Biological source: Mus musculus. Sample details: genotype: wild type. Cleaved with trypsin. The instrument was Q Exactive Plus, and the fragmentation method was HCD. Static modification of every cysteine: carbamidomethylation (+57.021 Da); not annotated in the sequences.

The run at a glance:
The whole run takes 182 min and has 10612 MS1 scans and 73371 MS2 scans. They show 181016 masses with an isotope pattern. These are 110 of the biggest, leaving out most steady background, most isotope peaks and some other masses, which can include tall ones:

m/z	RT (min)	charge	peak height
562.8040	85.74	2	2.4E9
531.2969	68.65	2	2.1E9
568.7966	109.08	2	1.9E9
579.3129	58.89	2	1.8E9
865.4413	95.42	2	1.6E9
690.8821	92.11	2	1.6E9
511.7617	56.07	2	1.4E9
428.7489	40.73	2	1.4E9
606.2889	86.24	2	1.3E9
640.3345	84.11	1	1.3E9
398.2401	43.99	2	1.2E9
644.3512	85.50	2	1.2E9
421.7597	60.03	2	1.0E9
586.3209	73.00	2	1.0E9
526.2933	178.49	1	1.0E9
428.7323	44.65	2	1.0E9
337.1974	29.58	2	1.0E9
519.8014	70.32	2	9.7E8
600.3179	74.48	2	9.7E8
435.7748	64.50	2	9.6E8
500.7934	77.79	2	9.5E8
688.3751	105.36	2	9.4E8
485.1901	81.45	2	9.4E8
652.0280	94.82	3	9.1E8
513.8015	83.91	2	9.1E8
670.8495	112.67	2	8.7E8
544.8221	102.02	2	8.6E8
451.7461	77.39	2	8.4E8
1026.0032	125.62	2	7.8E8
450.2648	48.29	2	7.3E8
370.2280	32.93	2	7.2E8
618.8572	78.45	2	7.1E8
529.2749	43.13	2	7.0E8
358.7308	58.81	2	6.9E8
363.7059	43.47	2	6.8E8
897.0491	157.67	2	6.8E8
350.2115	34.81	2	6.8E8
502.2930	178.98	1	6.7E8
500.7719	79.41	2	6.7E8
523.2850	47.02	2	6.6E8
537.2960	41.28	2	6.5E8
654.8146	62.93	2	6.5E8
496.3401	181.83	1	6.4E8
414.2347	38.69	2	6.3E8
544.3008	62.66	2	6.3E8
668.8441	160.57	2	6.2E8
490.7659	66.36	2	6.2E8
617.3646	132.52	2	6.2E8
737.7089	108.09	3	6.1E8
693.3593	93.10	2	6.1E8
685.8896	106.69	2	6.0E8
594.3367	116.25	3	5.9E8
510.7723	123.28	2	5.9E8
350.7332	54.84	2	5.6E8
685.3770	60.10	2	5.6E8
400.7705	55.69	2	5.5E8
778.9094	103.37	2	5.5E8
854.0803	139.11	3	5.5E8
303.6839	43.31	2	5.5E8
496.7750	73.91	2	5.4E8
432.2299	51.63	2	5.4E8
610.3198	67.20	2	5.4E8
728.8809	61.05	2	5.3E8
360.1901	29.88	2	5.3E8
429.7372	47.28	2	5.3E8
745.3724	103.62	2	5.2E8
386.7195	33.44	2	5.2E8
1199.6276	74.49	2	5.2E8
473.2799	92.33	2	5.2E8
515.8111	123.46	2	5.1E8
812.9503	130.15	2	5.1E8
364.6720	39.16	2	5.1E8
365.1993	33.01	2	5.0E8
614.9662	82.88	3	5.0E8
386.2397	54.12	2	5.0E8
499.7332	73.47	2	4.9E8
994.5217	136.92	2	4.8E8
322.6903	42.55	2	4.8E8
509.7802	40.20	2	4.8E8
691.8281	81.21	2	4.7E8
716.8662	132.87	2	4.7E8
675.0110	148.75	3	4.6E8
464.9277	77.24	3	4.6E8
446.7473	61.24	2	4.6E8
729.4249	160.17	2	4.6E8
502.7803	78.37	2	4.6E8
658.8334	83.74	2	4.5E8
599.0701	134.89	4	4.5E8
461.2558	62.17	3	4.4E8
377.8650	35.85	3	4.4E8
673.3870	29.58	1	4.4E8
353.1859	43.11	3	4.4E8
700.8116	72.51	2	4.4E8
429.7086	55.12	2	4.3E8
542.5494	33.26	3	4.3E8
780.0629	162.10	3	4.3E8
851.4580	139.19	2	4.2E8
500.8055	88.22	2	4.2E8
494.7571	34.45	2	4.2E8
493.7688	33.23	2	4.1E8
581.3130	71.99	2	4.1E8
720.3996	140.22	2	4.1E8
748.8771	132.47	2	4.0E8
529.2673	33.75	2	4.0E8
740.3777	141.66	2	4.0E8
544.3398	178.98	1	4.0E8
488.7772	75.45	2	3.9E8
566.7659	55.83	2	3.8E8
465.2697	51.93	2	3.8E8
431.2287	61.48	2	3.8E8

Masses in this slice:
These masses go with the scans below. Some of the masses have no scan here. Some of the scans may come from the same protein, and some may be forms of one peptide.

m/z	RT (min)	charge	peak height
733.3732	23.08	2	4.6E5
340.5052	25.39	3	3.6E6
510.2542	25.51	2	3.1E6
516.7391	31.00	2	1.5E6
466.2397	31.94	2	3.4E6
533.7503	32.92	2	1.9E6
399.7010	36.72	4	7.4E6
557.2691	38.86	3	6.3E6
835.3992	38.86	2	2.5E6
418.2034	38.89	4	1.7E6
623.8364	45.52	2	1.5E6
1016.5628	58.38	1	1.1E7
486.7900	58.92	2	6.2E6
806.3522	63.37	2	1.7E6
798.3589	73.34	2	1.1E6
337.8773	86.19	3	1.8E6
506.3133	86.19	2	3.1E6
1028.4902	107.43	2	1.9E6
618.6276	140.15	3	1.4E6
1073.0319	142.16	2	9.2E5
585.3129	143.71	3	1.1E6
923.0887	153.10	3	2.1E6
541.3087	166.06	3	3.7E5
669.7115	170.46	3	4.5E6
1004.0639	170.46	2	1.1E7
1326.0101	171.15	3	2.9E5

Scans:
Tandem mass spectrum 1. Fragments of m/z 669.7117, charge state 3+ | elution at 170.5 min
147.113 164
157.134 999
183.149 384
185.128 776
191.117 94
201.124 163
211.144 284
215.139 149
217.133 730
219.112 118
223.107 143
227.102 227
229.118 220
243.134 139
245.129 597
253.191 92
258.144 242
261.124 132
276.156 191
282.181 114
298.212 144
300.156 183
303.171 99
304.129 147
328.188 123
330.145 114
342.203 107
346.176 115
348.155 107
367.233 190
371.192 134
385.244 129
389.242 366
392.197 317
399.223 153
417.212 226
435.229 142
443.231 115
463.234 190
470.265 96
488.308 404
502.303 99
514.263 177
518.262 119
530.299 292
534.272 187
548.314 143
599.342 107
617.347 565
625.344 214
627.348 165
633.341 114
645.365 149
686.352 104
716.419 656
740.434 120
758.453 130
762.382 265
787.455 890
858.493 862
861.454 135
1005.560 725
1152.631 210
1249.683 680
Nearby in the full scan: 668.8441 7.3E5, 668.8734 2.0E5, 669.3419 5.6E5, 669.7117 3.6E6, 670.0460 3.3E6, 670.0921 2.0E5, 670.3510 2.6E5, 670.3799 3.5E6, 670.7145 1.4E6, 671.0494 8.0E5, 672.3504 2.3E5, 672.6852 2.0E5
Labelled peaks:
y1	147.113
a2	157.134
int. PL-28	183.149
b2	185.128
int. FA-28	191.117
int. LS	201.124
int. PL	211.144
int. LE-28	215.139
int. PF-28	217.133
int. FA	219.112
int. VE	229.118
int. LE	243.134
int. PF	245.129
y2-18	258.144
int. YP	261.124
y2	276.156
b3	298.212
int. AVE	300.156
int. VEV	328.188
int. SYP-18	330.145
int. EVL	342.203
int. SYP	348.155
b4-18	367.233
int. AAVE	371.192
b4	385.244
y3	389.242
int. PFF	392.197
int. AVEV	399.223
int. PFFA	463.234
y4	488.308
b5-18	530.299
int. PFFAA	534.272
y5-18	599.342
y5	617.347
y11(2+)	625.344
b6-18	627.348
int. PFFAAV	633.341
b6	645.365
y6	716.419
b7-18	740.434
y7	787.455
y8	858.493
y9	1005.560
y10	1152.631
y11	1249.683
Rank 1: ALLSYPLPFFAAVEVLEK
How sure: near certain, 99%

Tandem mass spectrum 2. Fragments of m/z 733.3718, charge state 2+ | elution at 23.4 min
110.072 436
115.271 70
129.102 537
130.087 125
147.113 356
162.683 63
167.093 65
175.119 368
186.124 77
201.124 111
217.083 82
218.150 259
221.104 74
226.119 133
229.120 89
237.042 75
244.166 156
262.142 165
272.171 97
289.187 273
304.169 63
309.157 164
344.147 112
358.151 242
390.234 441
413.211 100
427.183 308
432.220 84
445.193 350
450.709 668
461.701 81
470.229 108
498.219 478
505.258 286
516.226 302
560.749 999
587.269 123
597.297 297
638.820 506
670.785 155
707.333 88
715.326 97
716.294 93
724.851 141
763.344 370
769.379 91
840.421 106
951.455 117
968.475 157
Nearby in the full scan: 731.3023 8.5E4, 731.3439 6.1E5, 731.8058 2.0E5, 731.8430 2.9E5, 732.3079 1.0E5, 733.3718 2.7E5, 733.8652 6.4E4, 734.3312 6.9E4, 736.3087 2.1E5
Labelled peaks: no assignments
Rank 1: no reliable match

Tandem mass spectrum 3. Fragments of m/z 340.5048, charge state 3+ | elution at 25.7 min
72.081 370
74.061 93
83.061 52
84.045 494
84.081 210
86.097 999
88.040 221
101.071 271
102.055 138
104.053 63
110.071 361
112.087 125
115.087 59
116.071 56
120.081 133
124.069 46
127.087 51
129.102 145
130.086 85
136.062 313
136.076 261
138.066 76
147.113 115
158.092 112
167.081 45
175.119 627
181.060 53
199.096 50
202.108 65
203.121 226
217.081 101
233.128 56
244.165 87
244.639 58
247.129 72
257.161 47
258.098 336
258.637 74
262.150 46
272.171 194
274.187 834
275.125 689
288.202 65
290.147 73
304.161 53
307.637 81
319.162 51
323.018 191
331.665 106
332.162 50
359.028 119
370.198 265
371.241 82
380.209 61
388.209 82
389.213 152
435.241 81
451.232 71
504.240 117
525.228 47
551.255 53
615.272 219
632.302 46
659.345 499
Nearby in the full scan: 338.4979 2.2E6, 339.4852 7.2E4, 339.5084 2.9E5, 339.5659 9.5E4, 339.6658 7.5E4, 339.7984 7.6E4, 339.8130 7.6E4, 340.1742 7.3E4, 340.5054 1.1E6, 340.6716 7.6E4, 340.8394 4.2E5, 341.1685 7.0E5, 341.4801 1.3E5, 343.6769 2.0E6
Labelled peaks:
Imm-V	72.081
Imm-Q-17	84.045
Imm-L/I	86.097
Imm-D	88.040
Imm-Q	101.071
Imm-H	110.071
Imm-R-17	112.087
b2(2+)	138.066
y1-17	158.092
y1	175.119
a2	247.129
y2-17	257.161
b4(2+)	258.637
y2	274.187
b2	275.125
b5-17(2+)	307.637
b3-18	370.198
b3	388.209
y3	389.213
y4	504.240
y5-17	615.272
y5	632.302
Rank 1: HHLQDDVR
How sure: near certain, 99%

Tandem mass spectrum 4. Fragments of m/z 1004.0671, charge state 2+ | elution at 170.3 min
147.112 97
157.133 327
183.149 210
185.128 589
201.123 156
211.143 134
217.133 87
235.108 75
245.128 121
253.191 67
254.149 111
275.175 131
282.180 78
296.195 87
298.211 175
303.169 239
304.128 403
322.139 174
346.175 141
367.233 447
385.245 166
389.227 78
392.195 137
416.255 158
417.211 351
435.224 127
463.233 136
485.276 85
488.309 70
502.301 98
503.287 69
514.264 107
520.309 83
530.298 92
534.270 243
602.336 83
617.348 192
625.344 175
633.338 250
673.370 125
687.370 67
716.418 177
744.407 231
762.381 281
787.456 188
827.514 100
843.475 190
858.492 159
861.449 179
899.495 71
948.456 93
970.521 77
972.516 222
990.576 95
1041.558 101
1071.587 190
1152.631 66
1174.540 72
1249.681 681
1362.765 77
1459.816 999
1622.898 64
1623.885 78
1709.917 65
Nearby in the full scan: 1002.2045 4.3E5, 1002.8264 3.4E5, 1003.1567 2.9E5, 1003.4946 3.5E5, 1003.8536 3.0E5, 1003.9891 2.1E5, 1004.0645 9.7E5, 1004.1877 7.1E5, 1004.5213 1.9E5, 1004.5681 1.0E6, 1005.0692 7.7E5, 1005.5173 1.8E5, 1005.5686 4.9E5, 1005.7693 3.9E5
Same neutral mass as scan 1, at another charge and at about the same time. The peaks in common include that scan's y4, y5, y6, y7, y8, y10, y11 and y11(2+).
Labelled peaks:
y1	147.112
a2	157.133
int. PL-28	183.149
b2	185.128
int. LS	201.123
int. PL	211.143
int. PF-28	217.133
int. PF	245.128
b3	298.211
b4-18	367.233
b4	385.245
int. PFF	392.195
int. PFFA	463.233
y4	488.309
y9(2+)	503.287
b5-18	530.298
int. PFFAA	534.270
int. PLPFF	602.336
y5	617.348
y11(2+)	625.344
int. PFFAAV	633.338
y12-17(2+)	673.370
y6	716.418
y7	787.456
y8	858.492
y10	1152.631
y11	1249.681
y12	1362.765
y13	1459.816
y15	1709.917
Rank 1: ALLSYPLPFFAAVEVLEK
How sure: near certain, 99%

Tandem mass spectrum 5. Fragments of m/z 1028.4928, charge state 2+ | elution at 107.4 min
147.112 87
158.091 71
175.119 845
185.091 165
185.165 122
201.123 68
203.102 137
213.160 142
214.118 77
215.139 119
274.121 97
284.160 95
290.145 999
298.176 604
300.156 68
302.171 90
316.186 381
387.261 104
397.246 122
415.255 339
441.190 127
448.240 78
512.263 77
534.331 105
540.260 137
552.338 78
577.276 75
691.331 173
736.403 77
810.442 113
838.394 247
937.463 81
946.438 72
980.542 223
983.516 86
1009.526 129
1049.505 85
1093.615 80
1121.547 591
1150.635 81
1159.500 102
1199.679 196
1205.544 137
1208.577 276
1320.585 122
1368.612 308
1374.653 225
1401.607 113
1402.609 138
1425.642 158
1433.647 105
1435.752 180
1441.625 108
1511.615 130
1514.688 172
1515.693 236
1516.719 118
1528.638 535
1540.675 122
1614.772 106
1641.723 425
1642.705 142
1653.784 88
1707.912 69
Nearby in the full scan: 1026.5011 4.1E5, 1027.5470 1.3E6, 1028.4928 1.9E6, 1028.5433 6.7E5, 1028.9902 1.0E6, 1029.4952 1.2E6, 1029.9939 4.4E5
Labelled peaks:
y1	147.112
b2-18	185.091
int. IV-28	185.165
b2	203.102
int. IV	213.160
int. TI	215.139
int. IC	274.121
int. PSV	284.160
b3-18	298.176
b3	316.186
a4	387.261
b4-18	397.246
b4	415.255
y4	448.240
y6	691.331
y7	838.394
y8	937.463
y10	1121.547
y11	1208.577
y12	1368.612
y13-17	1511.615
y13	1528.638
y14	1641.723
Rank 1: TTIVICCSPSVFNEAETK
How sure: near certain, 99%

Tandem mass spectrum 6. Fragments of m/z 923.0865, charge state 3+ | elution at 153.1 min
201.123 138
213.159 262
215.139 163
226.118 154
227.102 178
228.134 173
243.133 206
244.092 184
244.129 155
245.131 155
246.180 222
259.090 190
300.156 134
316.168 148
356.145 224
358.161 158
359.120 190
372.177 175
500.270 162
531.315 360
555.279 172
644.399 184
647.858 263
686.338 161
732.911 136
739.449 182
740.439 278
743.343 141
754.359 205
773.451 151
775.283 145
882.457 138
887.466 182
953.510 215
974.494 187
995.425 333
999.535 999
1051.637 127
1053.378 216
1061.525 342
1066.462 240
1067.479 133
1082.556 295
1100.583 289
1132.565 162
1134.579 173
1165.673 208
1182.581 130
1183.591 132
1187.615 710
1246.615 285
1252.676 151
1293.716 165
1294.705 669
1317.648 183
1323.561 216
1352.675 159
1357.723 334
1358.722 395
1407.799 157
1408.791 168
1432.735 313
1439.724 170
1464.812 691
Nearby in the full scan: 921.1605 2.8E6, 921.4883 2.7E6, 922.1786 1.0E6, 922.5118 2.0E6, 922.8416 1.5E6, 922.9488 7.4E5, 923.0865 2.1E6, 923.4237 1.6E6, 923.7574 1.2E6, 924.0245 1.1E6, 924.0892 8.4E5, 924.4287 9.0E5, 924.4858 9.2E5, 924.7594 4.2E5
Labelled peaks:
b2	259.090
b3	372.177
b6	743.343
y9	995.425
y10	1066.462
y13	1323.561
Rank 1: EELEELFADAPSLGAEAGDTDMSIEK
How sure: toss-up, 60%

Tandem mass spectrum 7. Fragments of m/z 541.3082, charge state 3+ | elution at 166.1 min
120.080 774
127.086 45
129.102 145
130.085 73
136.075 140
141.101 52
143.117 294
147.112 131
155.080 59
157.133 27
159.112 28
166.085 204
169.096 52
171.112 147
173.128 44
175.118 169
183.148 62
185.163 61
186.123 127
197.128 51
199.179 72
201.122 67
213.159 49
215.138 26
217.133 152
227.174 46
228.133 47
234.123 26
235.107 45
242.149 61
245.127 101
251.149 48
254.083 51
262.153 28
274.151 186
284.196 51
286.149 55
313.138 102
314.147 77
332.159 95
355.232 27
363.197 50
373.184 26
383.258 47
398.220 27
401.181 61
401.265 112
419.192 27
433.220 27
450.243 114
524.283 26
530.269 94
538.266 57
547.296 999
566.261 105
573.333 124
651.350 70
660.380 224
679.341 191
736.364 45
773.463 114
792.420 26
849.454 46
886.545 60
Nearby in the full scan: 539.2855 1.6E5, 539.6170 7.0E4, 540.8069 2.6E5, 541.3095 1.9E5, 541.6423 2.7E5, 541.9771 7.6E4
Labelled peaks:
Imm-F	120.080
a2	143.117
b2	171.112
y1	175.118
int. LI-28	199.179
int. PF-28	217.133
int. LI	227.174
int. FS	235.107
int. PF	245.127
y4(2+)	274.151
y2-17	286.149
int. PFS-18	314.147
int. PFS	332.159
int. PFQ	373.184
int. PFSS	419.192
y3-17	433.220
y3	450.243
y4-17	530.269
y4	547.296
int. PFSSF	566.261
y5	660.380
int. PFSSFL	679.341
b7	736.364
y6	773.463
b8	849.454
y7	886.545
Rank 1: GLPFSSFLILPFQR
How sure: near certain, 99%

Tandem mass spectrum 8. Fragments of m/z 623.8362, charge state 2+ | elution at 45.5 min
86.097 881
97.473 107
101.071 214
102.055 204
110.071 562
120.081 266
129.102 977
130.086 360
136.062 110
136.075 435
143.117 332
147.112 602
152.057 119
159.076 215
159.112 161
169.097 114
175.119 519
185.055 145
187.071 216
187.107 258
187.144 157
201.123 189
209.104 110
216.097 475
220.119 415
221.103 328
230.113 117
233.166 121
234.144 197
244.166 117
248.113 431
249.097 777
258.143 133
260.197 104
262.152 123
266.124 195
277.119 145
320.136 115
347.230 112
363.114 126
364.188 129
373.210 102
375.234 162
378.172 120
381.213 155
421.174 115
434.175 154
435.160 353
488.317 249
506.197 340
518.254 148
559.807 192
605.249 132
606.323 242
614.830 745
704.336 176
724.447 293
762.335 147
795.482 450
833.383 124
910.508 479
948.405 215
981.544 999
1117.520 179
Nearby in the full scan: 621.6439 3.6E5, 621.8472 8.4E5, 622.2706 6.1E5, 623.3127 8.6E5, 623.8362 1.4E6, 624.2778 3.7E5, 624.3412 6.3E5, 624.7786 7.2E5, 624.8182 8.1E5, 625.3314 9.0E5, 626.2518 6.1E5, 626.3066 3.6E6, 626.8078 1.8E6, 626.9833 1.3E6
Labelled peaks:
Imm-L/I	86.097
a1	101.071
Imm-H	110.071
int. AD-28	159.076
y1	175.119
int. AD	187.071
int. IS	201.123
int. HA	209.104
b2-18	248.113
b2-17	249.097
y2	262.152
b2	266.124
b3-17	320.136
y3	375.234
b4-18	434.175
b4-17	435.160
y4	488.317
b5-17	506.197
y10(2+)	559.807
parent-18(2+)	614.830
y6	724.447
y7	795.482
y8	910.508
y9	981.544
Rank 1: QHADAVHLISR
How sure: near certain, 99%

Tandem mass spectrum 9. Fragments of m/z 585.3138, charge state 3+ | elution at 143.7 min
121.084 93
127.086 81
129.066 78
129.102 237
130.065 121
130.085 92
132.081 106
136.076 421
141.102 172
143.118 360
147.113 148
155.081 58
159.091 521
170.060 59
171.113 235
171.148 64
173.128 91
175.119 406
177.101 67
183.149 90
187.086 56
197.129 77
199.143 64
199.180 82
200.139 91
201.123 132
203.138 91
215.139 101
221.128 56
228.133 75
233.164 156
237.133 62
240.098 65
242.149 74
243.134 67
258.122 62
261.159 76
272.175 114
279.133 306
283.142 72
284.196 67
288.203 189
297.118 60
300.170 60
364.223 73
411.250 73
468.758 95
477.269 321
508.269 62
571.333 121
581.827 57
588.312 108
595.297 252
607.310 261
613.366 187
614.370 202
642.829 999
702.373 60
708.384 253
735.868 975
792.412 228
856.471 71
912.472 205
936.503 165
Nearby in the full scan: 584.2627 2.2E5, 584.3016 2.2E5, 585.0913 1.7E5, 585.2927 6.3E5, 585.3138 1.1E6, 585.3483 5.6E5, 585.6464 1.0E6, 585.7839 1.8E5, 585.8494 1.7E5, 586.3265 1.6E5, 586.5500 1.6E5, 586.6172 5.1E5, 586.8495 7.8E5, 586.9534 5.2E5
Labelled peaks:
a2	143.118
Imm-W	159.091
b2	171.113
y1	175.119
int. WA	258.122
int. LW-28	272.175
b3	284.196
int. LW	300.170
y5(2+)	364.223
y7-17(2+)	468.758
y7(2+)	477.269
y4	571.333
y9(2+)	607.310
y10(2+)	642.829
y11(2+)	735.868
y12(2+)	792.412
y6	856.471
y7-17	936.503
Rank 1: GLLWAMEPERPLWR
How sure: near certain, 99%

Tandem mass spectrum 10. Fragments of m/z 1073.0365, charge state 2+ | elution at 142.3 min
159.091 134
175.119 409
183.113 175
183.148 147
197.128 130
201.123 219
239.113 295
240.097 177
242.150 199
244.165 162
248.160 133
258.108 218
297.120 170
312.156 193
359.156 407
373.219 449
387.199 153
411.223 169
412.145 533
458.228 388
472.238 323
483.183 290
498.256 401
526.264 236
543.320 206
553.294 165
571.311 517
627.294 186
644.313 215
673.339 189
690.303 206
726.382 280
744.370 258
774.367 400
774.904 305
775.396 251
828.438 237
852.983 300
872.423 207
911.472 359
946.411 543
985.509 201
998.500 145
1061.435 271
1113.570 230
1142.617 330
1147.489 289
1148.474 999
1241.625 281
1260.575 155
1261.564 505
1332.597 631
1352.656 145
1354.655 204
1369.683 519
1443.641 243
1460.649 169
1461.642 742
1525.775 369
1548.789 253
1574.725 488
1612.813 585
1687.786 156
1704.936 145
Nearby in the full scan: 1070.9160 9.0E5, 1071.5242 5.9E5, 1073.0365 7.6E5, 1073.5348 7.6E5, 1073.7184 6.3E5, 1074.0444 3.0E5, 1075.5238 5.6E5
Labelled peaks:
y1	175.119
y4	526.264
y5	673.339
y6	744.370
y7	872.423
y8	985.509
y9	1113.570
y10	1241.625
y11-17	1352.656
y11	1369.683
y13	1525.775
y14	1612.813
Rank 1: FANSLSGVQQQLQAFSTYR
How sure: near certain, 99%

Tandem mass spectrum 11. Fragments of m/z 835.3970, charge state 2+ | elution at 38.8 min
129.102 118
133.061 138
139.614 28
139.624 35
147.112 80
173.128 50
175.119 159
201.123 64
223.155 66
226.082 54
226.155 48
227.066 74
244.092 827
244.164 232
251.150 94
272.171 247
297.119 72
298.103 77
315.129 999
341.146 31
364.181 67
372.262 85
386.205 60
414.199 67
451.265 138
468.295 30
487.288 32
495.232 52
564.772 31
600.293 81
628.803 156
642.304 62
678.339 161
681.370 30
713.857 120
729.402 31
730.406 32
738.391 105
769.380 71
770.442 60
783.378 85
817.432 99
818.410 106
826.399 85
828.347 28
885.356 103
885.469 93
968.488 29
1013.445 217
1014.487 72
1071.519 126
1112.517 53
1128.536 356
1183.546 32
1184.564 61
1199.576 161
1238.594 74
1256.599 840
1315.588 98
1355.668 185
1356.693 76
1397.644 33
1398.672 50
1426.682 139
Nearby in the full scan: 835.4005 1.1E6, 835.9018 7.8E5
Labelled peaks:
y1-18	129.102
y1	147.112
b2-18	226.082
y2-18	226.155
b2-17	227.066
b2	244.092
y2	244.164
b3-18	297.119
b3-17	298.103
b3	315.129
y3	372.262
a4	386.205
b4	414.199
y4	487.288
y11(2+)	564.772
y12(2+)	600.293
y13(2+)	628.803
y14(2+)	678.339
y6	681.370
y15(2+)	713.857
y7	738.391
y16-17(2+)	769.380
parent-18(2+)	826.399
y8	885.469
y9	1014.487
y10	1071.519
y11	1128.536
y12	1199.576
y13-18	1238.594
y13	1256.599
y14	1355.668
y15	1426.682
Rank 1: DQAVGAGGEFGGHDKPK
How sure: near certain, 99%

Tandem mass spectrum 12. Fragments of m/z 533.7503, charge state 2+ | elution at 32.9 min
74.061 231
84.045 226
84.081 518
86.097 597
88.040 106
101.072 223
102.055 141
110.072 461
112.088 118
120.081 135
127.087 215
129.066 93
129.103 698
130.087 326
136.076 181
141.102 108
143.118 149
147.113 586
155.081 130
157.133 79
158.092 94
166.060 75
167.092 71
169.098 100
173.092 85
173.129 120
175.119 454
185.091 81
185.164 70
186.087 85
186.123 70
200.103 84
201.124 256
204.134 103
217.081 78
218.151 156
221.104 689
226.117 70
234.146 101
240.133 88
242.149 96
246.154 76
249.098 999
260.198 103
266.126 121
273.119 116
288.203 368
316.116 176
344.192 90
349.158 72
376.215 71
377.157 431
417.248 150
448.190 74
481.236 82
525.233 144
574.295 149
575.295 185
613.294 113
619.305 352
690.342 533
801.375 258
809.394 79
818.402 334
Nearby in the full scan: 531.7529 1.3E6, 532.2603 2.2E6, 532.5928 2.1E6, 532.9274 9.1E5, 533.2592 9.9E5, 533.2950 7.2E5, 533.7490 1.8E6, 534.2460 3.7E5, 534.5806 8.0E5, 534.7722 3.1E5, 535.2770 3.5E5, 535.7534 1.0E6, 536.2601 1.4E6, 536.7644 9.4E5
Labelled peaks:
a1	84.045
Imm-L/I	86.097
Imm-D	88.040
Imm-Q	101.072
Imm-E	102.055
Imm-H	110.072
Imm-R-17	112.088
y1-17	158.092
y1	175.119
int. QA	200.103
a2	221.104
b2	249.098
int. HQ	266.126
y2	288.203
a3	349.158
b3	377.157
y3	417.248
b4	448.190
parent-17(2+)	525.233
y5	619.305
y6	690.342
y7-17	801.375
y7	818.402
Rank 1: (-17.03)-QHQASDEIR
How sure: near certain, 99%

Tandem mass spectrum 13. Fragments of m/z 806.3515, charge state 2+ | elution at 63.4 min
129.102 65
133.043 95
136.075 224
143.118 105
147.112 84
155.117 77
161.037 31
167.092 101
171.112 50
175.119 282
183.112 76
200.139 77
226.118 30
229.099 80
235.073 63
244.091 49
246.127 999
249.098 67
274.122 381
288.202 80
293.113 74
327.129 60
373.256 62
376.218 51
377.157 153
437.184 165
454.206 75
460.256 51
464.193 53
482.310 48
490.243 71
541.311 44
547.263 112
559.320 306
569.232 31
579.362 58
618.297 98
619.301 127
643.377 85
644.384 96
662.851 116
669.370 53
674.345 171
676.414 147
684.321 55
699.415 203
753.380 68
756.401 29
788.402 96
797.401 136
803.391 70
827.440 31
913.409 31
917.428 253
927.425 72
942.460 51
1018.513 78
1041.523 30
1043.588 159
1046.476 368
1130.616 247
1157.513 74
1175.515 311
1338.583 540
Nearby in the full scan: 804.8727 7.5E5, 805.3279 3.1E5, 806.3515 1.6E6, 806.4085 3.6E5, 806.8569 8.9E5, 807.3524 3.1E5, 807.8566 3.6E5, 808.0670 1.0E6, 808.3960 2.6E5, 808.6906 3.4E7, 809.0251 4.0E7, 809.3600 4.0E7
Labelled peaks:
a1	133.043
Imm-Y	136.075
y1	175.119
int. EN	244.091
a2	246.127
b2	274.122
int. YE	293.113
y3	373.256
b3	437.184
y5-18	541.311
y5	559.320
y6	674.345
y7	803.391
y8	917.428
y9	1046.476
y10-18	1157.513
y10	1175.515
y11	1338.583
Rank 1: CLYEENEDGEVVR
How sure: near certain, 99%

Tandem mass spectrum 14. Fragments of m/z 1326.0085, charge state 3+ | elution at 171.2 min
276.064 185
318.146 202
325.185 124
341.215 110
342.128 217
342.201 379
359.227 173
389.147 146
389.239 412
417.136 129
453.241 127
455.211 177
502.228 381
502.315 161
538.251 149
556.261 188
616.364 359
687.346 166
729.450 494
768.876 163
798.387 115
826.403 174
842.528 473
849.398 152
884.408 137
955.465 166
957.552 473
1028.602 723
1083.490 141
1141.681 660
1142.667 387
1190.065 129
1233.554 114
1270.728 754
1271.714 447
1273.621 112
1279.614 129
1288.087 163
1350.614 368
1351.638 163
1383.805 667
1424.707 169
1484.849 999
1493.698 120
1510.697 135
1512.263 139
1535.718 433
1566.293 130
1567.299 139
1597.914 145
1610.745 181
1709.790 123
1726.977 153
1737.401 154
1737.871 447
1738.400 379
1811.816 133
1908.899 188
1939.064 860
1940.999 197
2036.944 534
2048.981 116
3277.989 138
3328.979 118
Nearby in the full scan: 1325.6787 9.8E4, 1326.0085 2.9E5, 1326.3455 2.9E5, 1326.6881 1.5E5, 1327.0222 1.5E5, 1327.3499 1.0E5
Labelled peaks:
int. DC	276.064
int. PQV	325.185
int. ILN	341.215
int. PDE	342.128
b3	342.201
int. LDC	389.147
y3	389.239
int. PQVQ	453.241
int. PDEL	455.211
b4	502.228
y4	502.315
int. PDELT	556.261
y5	616.364
int. PYVAQQ	687.346
y6	729.450
b7	826.403
y7	842.528
y8	957.552
y9	1028.602
y10	1141.681
y11	1270.728
b22-17(2+)	1288.087
b11	1350.614
y12	1383.805
y13	1484.849
y27-18(2+)	1566.293
y14	1597.914
b13	1610.745
b14	1709.790
y15	1726.977
y30(2+)	1737.401
b16	1908.899
y17	1939.064
b17	2036.944
Rank 1: LLDCPQVQCVHPYVAQQPDELTLELADILNILEK via the M+1 peak
How sure: very likely, 85%
Close rivals: LLDCPQVQCVHPYVAQQ(+0.98)PDELTLELADILNILEK [long shot, 10%]

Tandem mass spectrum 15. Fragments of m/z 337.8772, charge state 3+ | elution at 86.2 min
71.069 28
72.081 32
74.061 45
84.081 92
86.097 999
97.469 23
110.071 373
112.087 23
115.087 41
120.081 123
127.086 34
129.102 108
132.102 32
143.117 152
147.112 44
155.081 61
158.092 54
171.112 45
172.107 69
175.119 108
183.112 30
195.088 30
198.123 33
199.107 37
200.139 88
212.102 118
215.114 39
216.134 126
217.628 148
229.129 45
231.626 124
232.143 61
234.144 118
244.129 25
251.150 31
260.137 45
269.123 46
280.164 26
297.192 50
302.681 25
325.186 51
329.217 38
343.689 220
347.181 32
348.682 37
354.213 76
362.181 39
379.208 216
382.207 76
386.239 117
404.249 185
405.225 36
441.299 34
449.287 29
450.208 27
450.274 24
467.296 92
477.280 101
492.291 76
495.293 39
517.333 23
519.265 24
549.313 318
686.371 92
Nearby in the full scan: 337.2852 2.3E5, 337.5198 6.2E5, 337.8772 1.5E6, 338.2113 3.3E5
Labelled peaks:
y1(2+)	74.061
Imm-K-17	84.081
Imm-L/I	86.097
a2	127.086
y1-18	129.102
y1	147.112
b2	155.081
b3	212.102
y2-18	216.134
y2	234.144
a4	297.192
b4	325.186
y3-18	329.217
a5	354.213
b5	382.207
y4-18	386.239
y4	404.249
a6	467.296
b6-18	477.280
b6	495.293
y5	517.333
Rank 1: GPGIGLLGISK
How sure: near certain, 99%

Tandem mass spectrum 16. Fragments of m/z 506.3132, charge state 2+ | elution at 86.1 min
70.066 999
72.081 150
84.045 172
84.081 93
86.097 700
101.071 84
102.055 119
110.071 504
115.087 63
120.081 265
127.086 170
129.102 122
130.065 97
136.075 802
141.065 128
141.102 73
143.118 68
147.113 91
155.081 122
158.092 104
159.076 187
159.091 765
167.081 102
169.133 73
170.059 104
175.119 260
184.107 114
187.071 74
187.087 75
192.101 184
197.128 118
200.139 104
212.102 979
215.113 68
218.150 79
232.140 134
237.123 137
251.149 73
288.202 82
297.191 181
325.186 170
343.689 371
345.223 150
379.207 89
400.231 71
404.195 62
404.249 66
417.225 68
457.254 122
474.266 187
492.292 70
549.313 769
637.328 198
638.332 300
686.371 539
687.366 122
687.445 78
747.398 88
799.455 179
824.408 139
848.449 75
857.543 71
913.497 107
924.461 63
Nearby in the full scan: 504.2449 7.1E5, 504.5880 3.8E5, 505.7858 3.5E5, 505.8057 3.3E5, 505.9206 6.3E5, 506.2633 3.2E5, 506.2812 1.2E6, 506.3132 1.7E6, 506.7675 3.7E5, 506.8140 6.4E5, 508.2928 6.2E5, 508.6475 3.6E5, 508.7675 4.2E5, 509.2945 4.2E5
The same neutral mass as scan 15, in a different charge state and at about the same time. The peaks in common include scan 15's b2, b3, b4, y1 and y4.
Labelled peaks:
Imm-P	70.066
Imm-K-17	84.081
Imm-L/I	86.097
a2	127.086
y1-18	129.102
y1	147.113
b2	155.081
a3	184.107
b3	212.102
a4	297.191
b4	325.186
y4	404.249
y7	687.445
y9	857.543
Rank 1: GPGIGLLGISK
How sure: very likely, 95%

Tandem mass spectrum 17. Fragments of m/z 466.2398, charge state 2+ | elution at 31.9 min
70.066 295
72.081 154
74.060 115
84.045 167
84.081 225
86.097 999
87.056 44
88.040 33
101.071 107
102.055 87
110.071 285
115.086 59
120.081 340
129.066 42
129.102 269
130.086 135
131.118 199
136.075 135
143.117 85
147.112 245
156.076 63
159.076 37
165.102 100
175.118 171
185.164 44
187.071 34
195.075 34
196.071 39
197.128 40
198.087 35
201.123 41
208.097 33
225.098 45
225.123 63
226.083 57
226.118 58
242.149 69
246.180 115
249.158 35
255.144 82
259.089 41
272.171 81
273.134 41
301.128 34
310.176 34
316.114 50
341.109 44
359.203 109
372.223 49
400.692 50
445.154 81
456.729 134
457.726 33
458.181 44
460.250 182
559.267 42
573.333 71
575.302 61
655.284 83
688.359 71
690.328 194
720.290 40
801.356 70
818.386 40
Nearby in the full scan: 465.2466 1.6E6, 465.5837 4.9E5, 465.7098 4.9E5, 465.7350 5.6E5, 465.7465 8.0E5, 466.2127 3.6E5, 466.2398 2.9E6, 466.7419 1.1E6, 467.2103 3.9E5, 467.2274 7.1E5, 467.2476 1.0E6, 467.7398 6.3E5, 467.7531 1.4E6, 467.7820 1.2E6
Labelled peaks:
Imm-V	72.081
Imm-E-18	84.045
Imm-K-17	84.081
Imm-L/I	86.097
Imm-D	88.040
Imm-Q	101.071
Imm-E	102.055
y1-18	129.102
y1-17	130.086
y1	147.112
b2-17	225.123
b2	242.149
y2	246.180
int. DAE	316.114
y7-18(2+)	400.692
int. DAEE	445.154
parent-17(2+)	457.726
y5	575.302
y6	690.328
y7-17	801.356
y7	818.386
Rank 1: LQDAEEVK
How sure: near certain, 99%

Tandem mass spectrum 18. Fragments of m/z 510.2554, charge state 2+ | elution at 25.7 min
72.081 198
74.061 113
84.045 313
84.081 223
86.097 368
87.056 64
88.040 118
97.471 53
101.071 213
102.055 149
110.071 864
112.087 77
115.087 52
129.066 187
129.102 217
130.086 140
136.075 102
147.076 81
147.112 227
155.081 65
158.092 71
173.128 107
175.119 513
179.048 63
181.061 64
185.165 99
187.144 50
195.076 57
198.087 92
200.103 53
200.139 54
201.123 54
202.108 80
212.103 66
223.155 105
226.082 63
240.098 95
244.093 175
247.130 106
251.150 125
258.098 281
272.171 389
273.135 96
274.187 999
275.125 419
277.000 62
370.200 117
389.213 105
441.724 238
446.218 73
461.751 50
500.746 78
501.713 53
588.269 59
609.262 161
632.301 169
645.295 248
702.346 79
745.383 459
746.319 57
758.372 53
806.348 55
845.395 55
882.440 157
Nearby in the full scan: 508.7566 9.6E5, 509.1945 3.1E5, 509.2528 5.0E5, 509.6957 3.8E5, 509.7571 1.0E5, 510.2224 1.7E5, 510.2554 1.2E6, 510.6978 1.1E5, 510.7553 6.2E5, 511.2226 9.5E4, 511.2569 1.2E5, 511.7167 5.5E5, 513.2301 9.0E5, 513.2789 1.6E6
The same neutral mass as scan 3, at another charge and at about the same time. Recurring here: scan 3's b2, y1, y2, y3 and y5.
Labelled peaks:
Imm-V	72.081
Imm-Q-17	84.045
Imm-L/I	86.097
Imm-D	88.040
Imm-Q	101.071
Imm-H	110.071
Imm-R-17	112.087
y1-17	158.092
y1	175.119
int. HL-28	223.155
int. QD	244.093
a2	247.130
int. HL	251.150
y2	274.187
b2	275.125
b3-18	370.200
y3	389.213
y7(2+)	441.724
y5	632.301
y6	745.383
b6	746.319
b7	845.395
y7	882.440
Rank 1: HHLQDDVR
How sure: near certain, 99%

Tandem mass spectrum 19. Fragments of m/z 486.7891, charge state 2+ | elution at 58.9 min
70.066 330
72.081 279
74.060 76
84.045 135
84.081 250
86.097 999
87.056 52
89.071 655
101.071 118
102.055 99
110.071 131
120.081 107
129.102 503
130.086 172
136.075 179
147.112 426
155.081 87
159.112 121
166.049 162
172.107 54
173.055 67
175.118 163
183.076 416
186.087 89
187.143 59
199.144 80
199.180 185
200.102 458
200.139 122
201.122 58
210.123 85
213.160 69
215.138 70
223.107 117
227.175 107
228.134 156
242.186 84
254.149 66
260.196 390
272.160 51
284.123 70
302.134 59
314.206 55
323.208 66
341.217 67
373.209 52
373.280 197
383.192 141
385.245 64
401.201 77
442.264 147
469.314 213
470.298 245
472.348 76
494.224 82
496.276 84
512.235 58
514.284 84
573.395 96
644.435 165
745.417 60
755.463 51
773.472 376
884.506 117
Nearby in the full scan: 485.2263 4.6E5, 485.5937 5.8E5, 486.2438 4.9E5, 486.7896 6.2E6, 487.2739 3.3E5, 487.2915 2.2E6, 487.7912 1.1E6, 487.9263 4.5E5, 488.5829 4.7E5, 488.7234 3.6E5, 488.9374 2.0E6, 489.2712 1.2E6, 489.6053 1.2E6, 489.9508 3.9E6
Labelled peaks:
Imm-V	72.081
Imm-T	74.060
Imm-E-18	84.045
Imm-K-17	84.081
Imm-L/I	86.097
Imm-Q	101.071
Imm-E	102.055
y1-18	129.102
y1-17	130.086
y1	147.112
a2	172.107
b2-17	183.076
int. LL-28	199.180
b2	200.102
int. TV	201.122
int. VL	213.160
int. LL	227.175
y2-18	242.186
int. ATV-18	254.149
y2	260.196
int. ATV	272.160
int. EAT-18	284.123
int. EAT	302.134
y6-17(2+)	314.206
y3	373.280
int. ATVL	385.245
int. EATV	401.201
y8-18(2+)	442.264
y4	472.348
y5	573.395
y6	644.435
y7-18	755.463
y7	773.472
y8-17	884.506
Rank 1: AQEATVLLK
How sure: near certain, 99%

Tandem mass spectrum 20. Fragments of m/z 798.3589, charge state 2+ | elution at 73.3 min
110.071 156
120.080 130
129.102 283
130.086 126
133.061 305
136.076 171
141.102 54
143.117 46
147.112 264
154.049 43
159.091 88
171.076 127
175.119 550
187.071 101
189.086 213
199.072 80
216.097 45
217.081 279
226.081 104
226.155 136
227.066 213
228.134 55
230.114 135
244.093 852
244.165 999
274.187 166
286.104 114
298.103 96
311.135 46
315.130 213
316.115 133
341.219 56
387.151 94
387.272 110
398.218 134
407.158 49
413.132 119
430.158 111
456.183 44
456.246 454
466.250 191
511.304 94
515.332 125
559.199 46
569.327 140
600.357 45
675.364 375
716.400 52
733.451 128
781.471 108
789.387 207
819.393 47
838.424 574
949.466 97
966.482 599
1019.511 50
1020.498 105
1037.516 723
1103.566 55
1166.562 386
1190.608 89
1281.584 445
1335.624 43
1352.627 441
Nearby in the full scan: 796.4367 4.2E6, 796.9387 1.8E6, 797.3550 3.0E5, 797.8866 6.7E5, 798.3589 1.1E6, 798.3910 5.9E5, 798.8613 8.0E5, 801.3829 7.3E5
Labelled peaks:
Imm-Y	136.076
y1	175.119
int. AD	187.071
a2	216.097
b2-18	226.081
b2-17	227.066
b2	244.093
y2	274.187
b3-17	298.103
b3	315.130
int. ADE	316.115
int. QLV	341.219
int. ADEA	387.151
y3	387.272
b4-17	413.132
b4	430.158
y4	515.332
b5	559.199
y5	675.364
y6	838.424
y7	966.482
y8-17	1020.498
y8	1037.516
y9	1166.562
y10	1281.584
y11	1352.627
Rank 1: DQADEAQYCQLVR
How sure: near certain, 99%
Apparently also in the isolation window: SESTSGTTQFIPDPK (2+, m/z 797.88): y1 147.112, b2 217.081, y2 244.165, y4 456.246, y5 569.327, y6 716.400, y10 1103.566, y11 1190.608

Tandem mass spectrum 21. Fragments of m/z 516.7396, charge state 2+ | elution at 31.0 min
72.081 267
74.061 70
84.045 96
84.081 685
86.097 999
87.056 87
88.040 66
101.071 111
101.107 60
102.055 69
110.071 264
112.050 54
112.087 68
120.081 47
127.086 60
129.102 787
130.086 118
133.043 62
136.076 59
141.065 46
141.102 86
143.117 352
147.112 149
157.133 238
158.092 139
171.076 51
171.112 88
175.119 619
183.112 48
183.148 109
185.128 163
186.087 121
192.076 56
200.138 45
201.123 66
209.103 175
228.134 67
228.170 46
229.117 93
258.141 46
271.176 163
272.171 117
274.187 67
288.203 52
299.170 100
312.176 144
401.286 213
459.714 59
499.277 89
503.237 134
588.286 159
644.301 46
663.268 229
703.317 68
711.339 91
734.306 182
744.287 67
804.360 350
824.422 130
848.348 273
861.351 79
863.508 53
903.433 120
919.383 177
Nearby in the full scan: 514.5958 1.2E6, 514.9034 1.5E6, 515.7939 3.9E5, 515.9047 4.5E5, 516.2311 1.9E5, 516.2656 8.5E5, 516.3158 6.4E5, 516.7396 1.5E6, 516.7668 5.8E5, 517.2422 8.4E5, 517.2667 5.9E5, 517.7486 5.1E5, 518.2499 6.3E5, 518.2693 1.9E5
Labelled peaks:
Imm-L/I	86.097
Imm-N	87.056
Imm-R-17	112.087
Imm-C(cam)	133.043
a2	157.133
y1-17	158.092
y1	175.119
b2	185.128
a3	271.176
y2	272.171
b3	299.170
y4	503.237
y5	663.268
y6	734.306
y7	848.348
y8	919.383
Rank 1: IANACCAPR
How sure: near certain, 99%

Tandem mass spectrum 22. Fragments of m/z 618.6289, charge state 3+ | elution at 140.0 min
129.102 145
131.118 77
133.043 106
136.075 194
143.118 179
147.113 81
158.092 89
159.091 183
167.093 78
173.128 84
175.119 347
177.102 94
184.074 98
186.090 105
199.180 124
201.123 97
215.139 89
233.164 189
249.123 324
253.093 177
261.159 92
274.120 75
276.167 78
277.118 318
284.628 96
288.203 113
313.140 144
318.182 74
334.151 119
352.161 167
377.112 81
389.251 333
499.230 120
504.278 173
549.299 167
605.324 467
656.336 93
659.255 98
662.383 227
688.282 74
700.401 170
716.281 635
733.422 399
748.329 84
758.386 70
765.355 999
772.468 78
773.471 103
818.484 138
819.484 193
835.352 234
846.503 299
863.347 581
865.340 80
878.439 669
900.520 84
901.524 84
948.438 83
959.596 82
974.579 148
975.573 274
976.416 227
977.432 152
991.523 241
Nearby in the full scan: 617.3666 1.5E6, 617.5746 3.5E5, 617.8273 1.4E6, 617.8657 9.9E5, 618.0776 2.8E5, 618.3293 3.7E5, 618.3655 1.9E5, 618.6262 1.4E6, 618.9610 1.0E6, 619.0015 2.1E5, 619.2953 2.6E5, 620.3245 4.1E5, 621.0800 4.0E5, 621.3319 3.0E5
Labelled peaks:
Imm-C(cam)	133.043
y1-17	158.092
y1	175.119
int. LT	215.139
int. FL-28	233.164
b2	253.093
int. FL	261.159
int. LC	274.120
y2	276.167
int. GFL	318.182
b3-18	334.151
b3	352.161
int. CTN(+0.98)	377.112
y3	389.251
b4	499.230
y4	504.278
y5	605.324
b5	659.255
a6	688.282
b6	716.281
y6-17	748.329
y6	765.355
a7	835.352
b7	863.347
y7	878.439
y8	991.523
Rank 1: HDVFCGFLLCTN(+0.98)LTR
How sure: near certain, 99%

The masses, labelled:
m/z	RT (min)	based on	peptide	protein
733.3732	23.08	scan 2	unlabelled	-
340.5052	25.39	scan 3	HHLQDDVR	Ptges2
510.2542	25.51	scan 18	HHLQDDVR	Ptges2
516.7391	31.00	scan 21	IANACCAPR	Slc32a1
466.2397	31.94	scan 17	LQDAEEVK	Kif5c
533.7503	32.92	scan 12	(-17.03)-QHQASDEIR	Sptb
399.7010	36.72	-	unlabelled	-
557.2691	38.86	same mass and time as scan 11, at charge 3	DQAVGAGGEFGGHDKPK	Slc32a1
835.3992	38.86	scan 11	DQAVGAGGEFGGHDKPK	Slc32a1
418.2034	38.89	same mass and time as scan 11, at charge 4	DQAVGAGGEFGGHDKPK	Slc32a1
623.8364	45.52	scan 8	QHADAVHLISR	Adam23
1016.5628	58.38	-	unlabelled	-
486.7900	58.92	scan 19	AQEATVLLK	Sptb
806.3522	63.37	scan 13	CLYEENEDGEVVR	Slc32a1
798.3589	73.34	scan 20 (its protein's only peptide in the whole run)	DQADEAQYCQLVR	Bckdk (rests on one peptide)
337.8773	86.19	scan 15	GPGIGLLGISK	Acot2 (or a close relative)
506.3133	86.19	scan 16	GPGIGLLGISK	Acot2 (or a close relative)
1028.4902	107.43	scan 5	TTIVICCSPSVFNEAETK	Kif5c
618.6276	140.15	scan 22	HDVFCGFLLCTN(+0.98)LTR	Adam23
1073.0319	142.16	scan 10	FANSLSGVQQQLQAFSTYR	Sptb
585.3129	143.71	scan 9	GLLWAMEPERPLWR	Acot2
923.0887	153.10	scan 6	EELEELFADAPSLGAEAGDTDMSIEK (uncertain)	Sptb, if the peptide is right
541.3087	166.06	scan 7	GLPFSSFLILPFQR	Ngef
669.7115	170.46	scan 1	ALLSYPLPFFAAVEVLEK	Slc32a1
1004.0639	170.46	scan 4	ALLSYPLPFFAAVEVLEK	Slc32a1
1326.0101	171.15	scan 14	LLDCPQVQCVHPYVAQQPDELTLELADILNILEK via the M+1 peak	Ngef

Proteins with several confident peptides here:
- Scans 1, 4, 11, 13 and 21: 4 peptides of Vesicular inhibitory amino acid transporter (Slc32a1, O35633). These scans cover residues 99-115, 169-181, 189-197 and 390-407 of its 525 residues.
- Scans 5 and 17: 2 peptides of Kinesin heavy chain isoform 5C (Kif5c, P28738). These scans cover residues 298-315 and 692-699 of its 956 residues.
- Scans 7 and 14: 2 peptides of Ephexin-1 (Ngef, Q8CHT1). These scans cover residues 402-415 and 611-644 of its 710 residues.
- Scans 8 and 22: 2 peptides of Disintegrin and metalloproteinase domain-containing protein 23 (Adam23, Q9R1V7). These scans cover residues 378-388 and 650-664 of its 829 residues.
- Scans 9, 15 and 16: 2 peptides of Acyl-coenzyme A thioesterase 2, mitochondrial (Acot2, Q9QYR9). These scans cover residues 120-133 and 264-274 of its 453 residues. 1 of the peptides could also come from a close relative.
- Scans 10, 12 and 19: 3 peptides of Spectrin beta chain, erythrocytic (Sptb, P15508). These scans cover residues 330-348, 1255-1263 and 1964-1972 of its 2128 residues. Scan 6 may belong here too.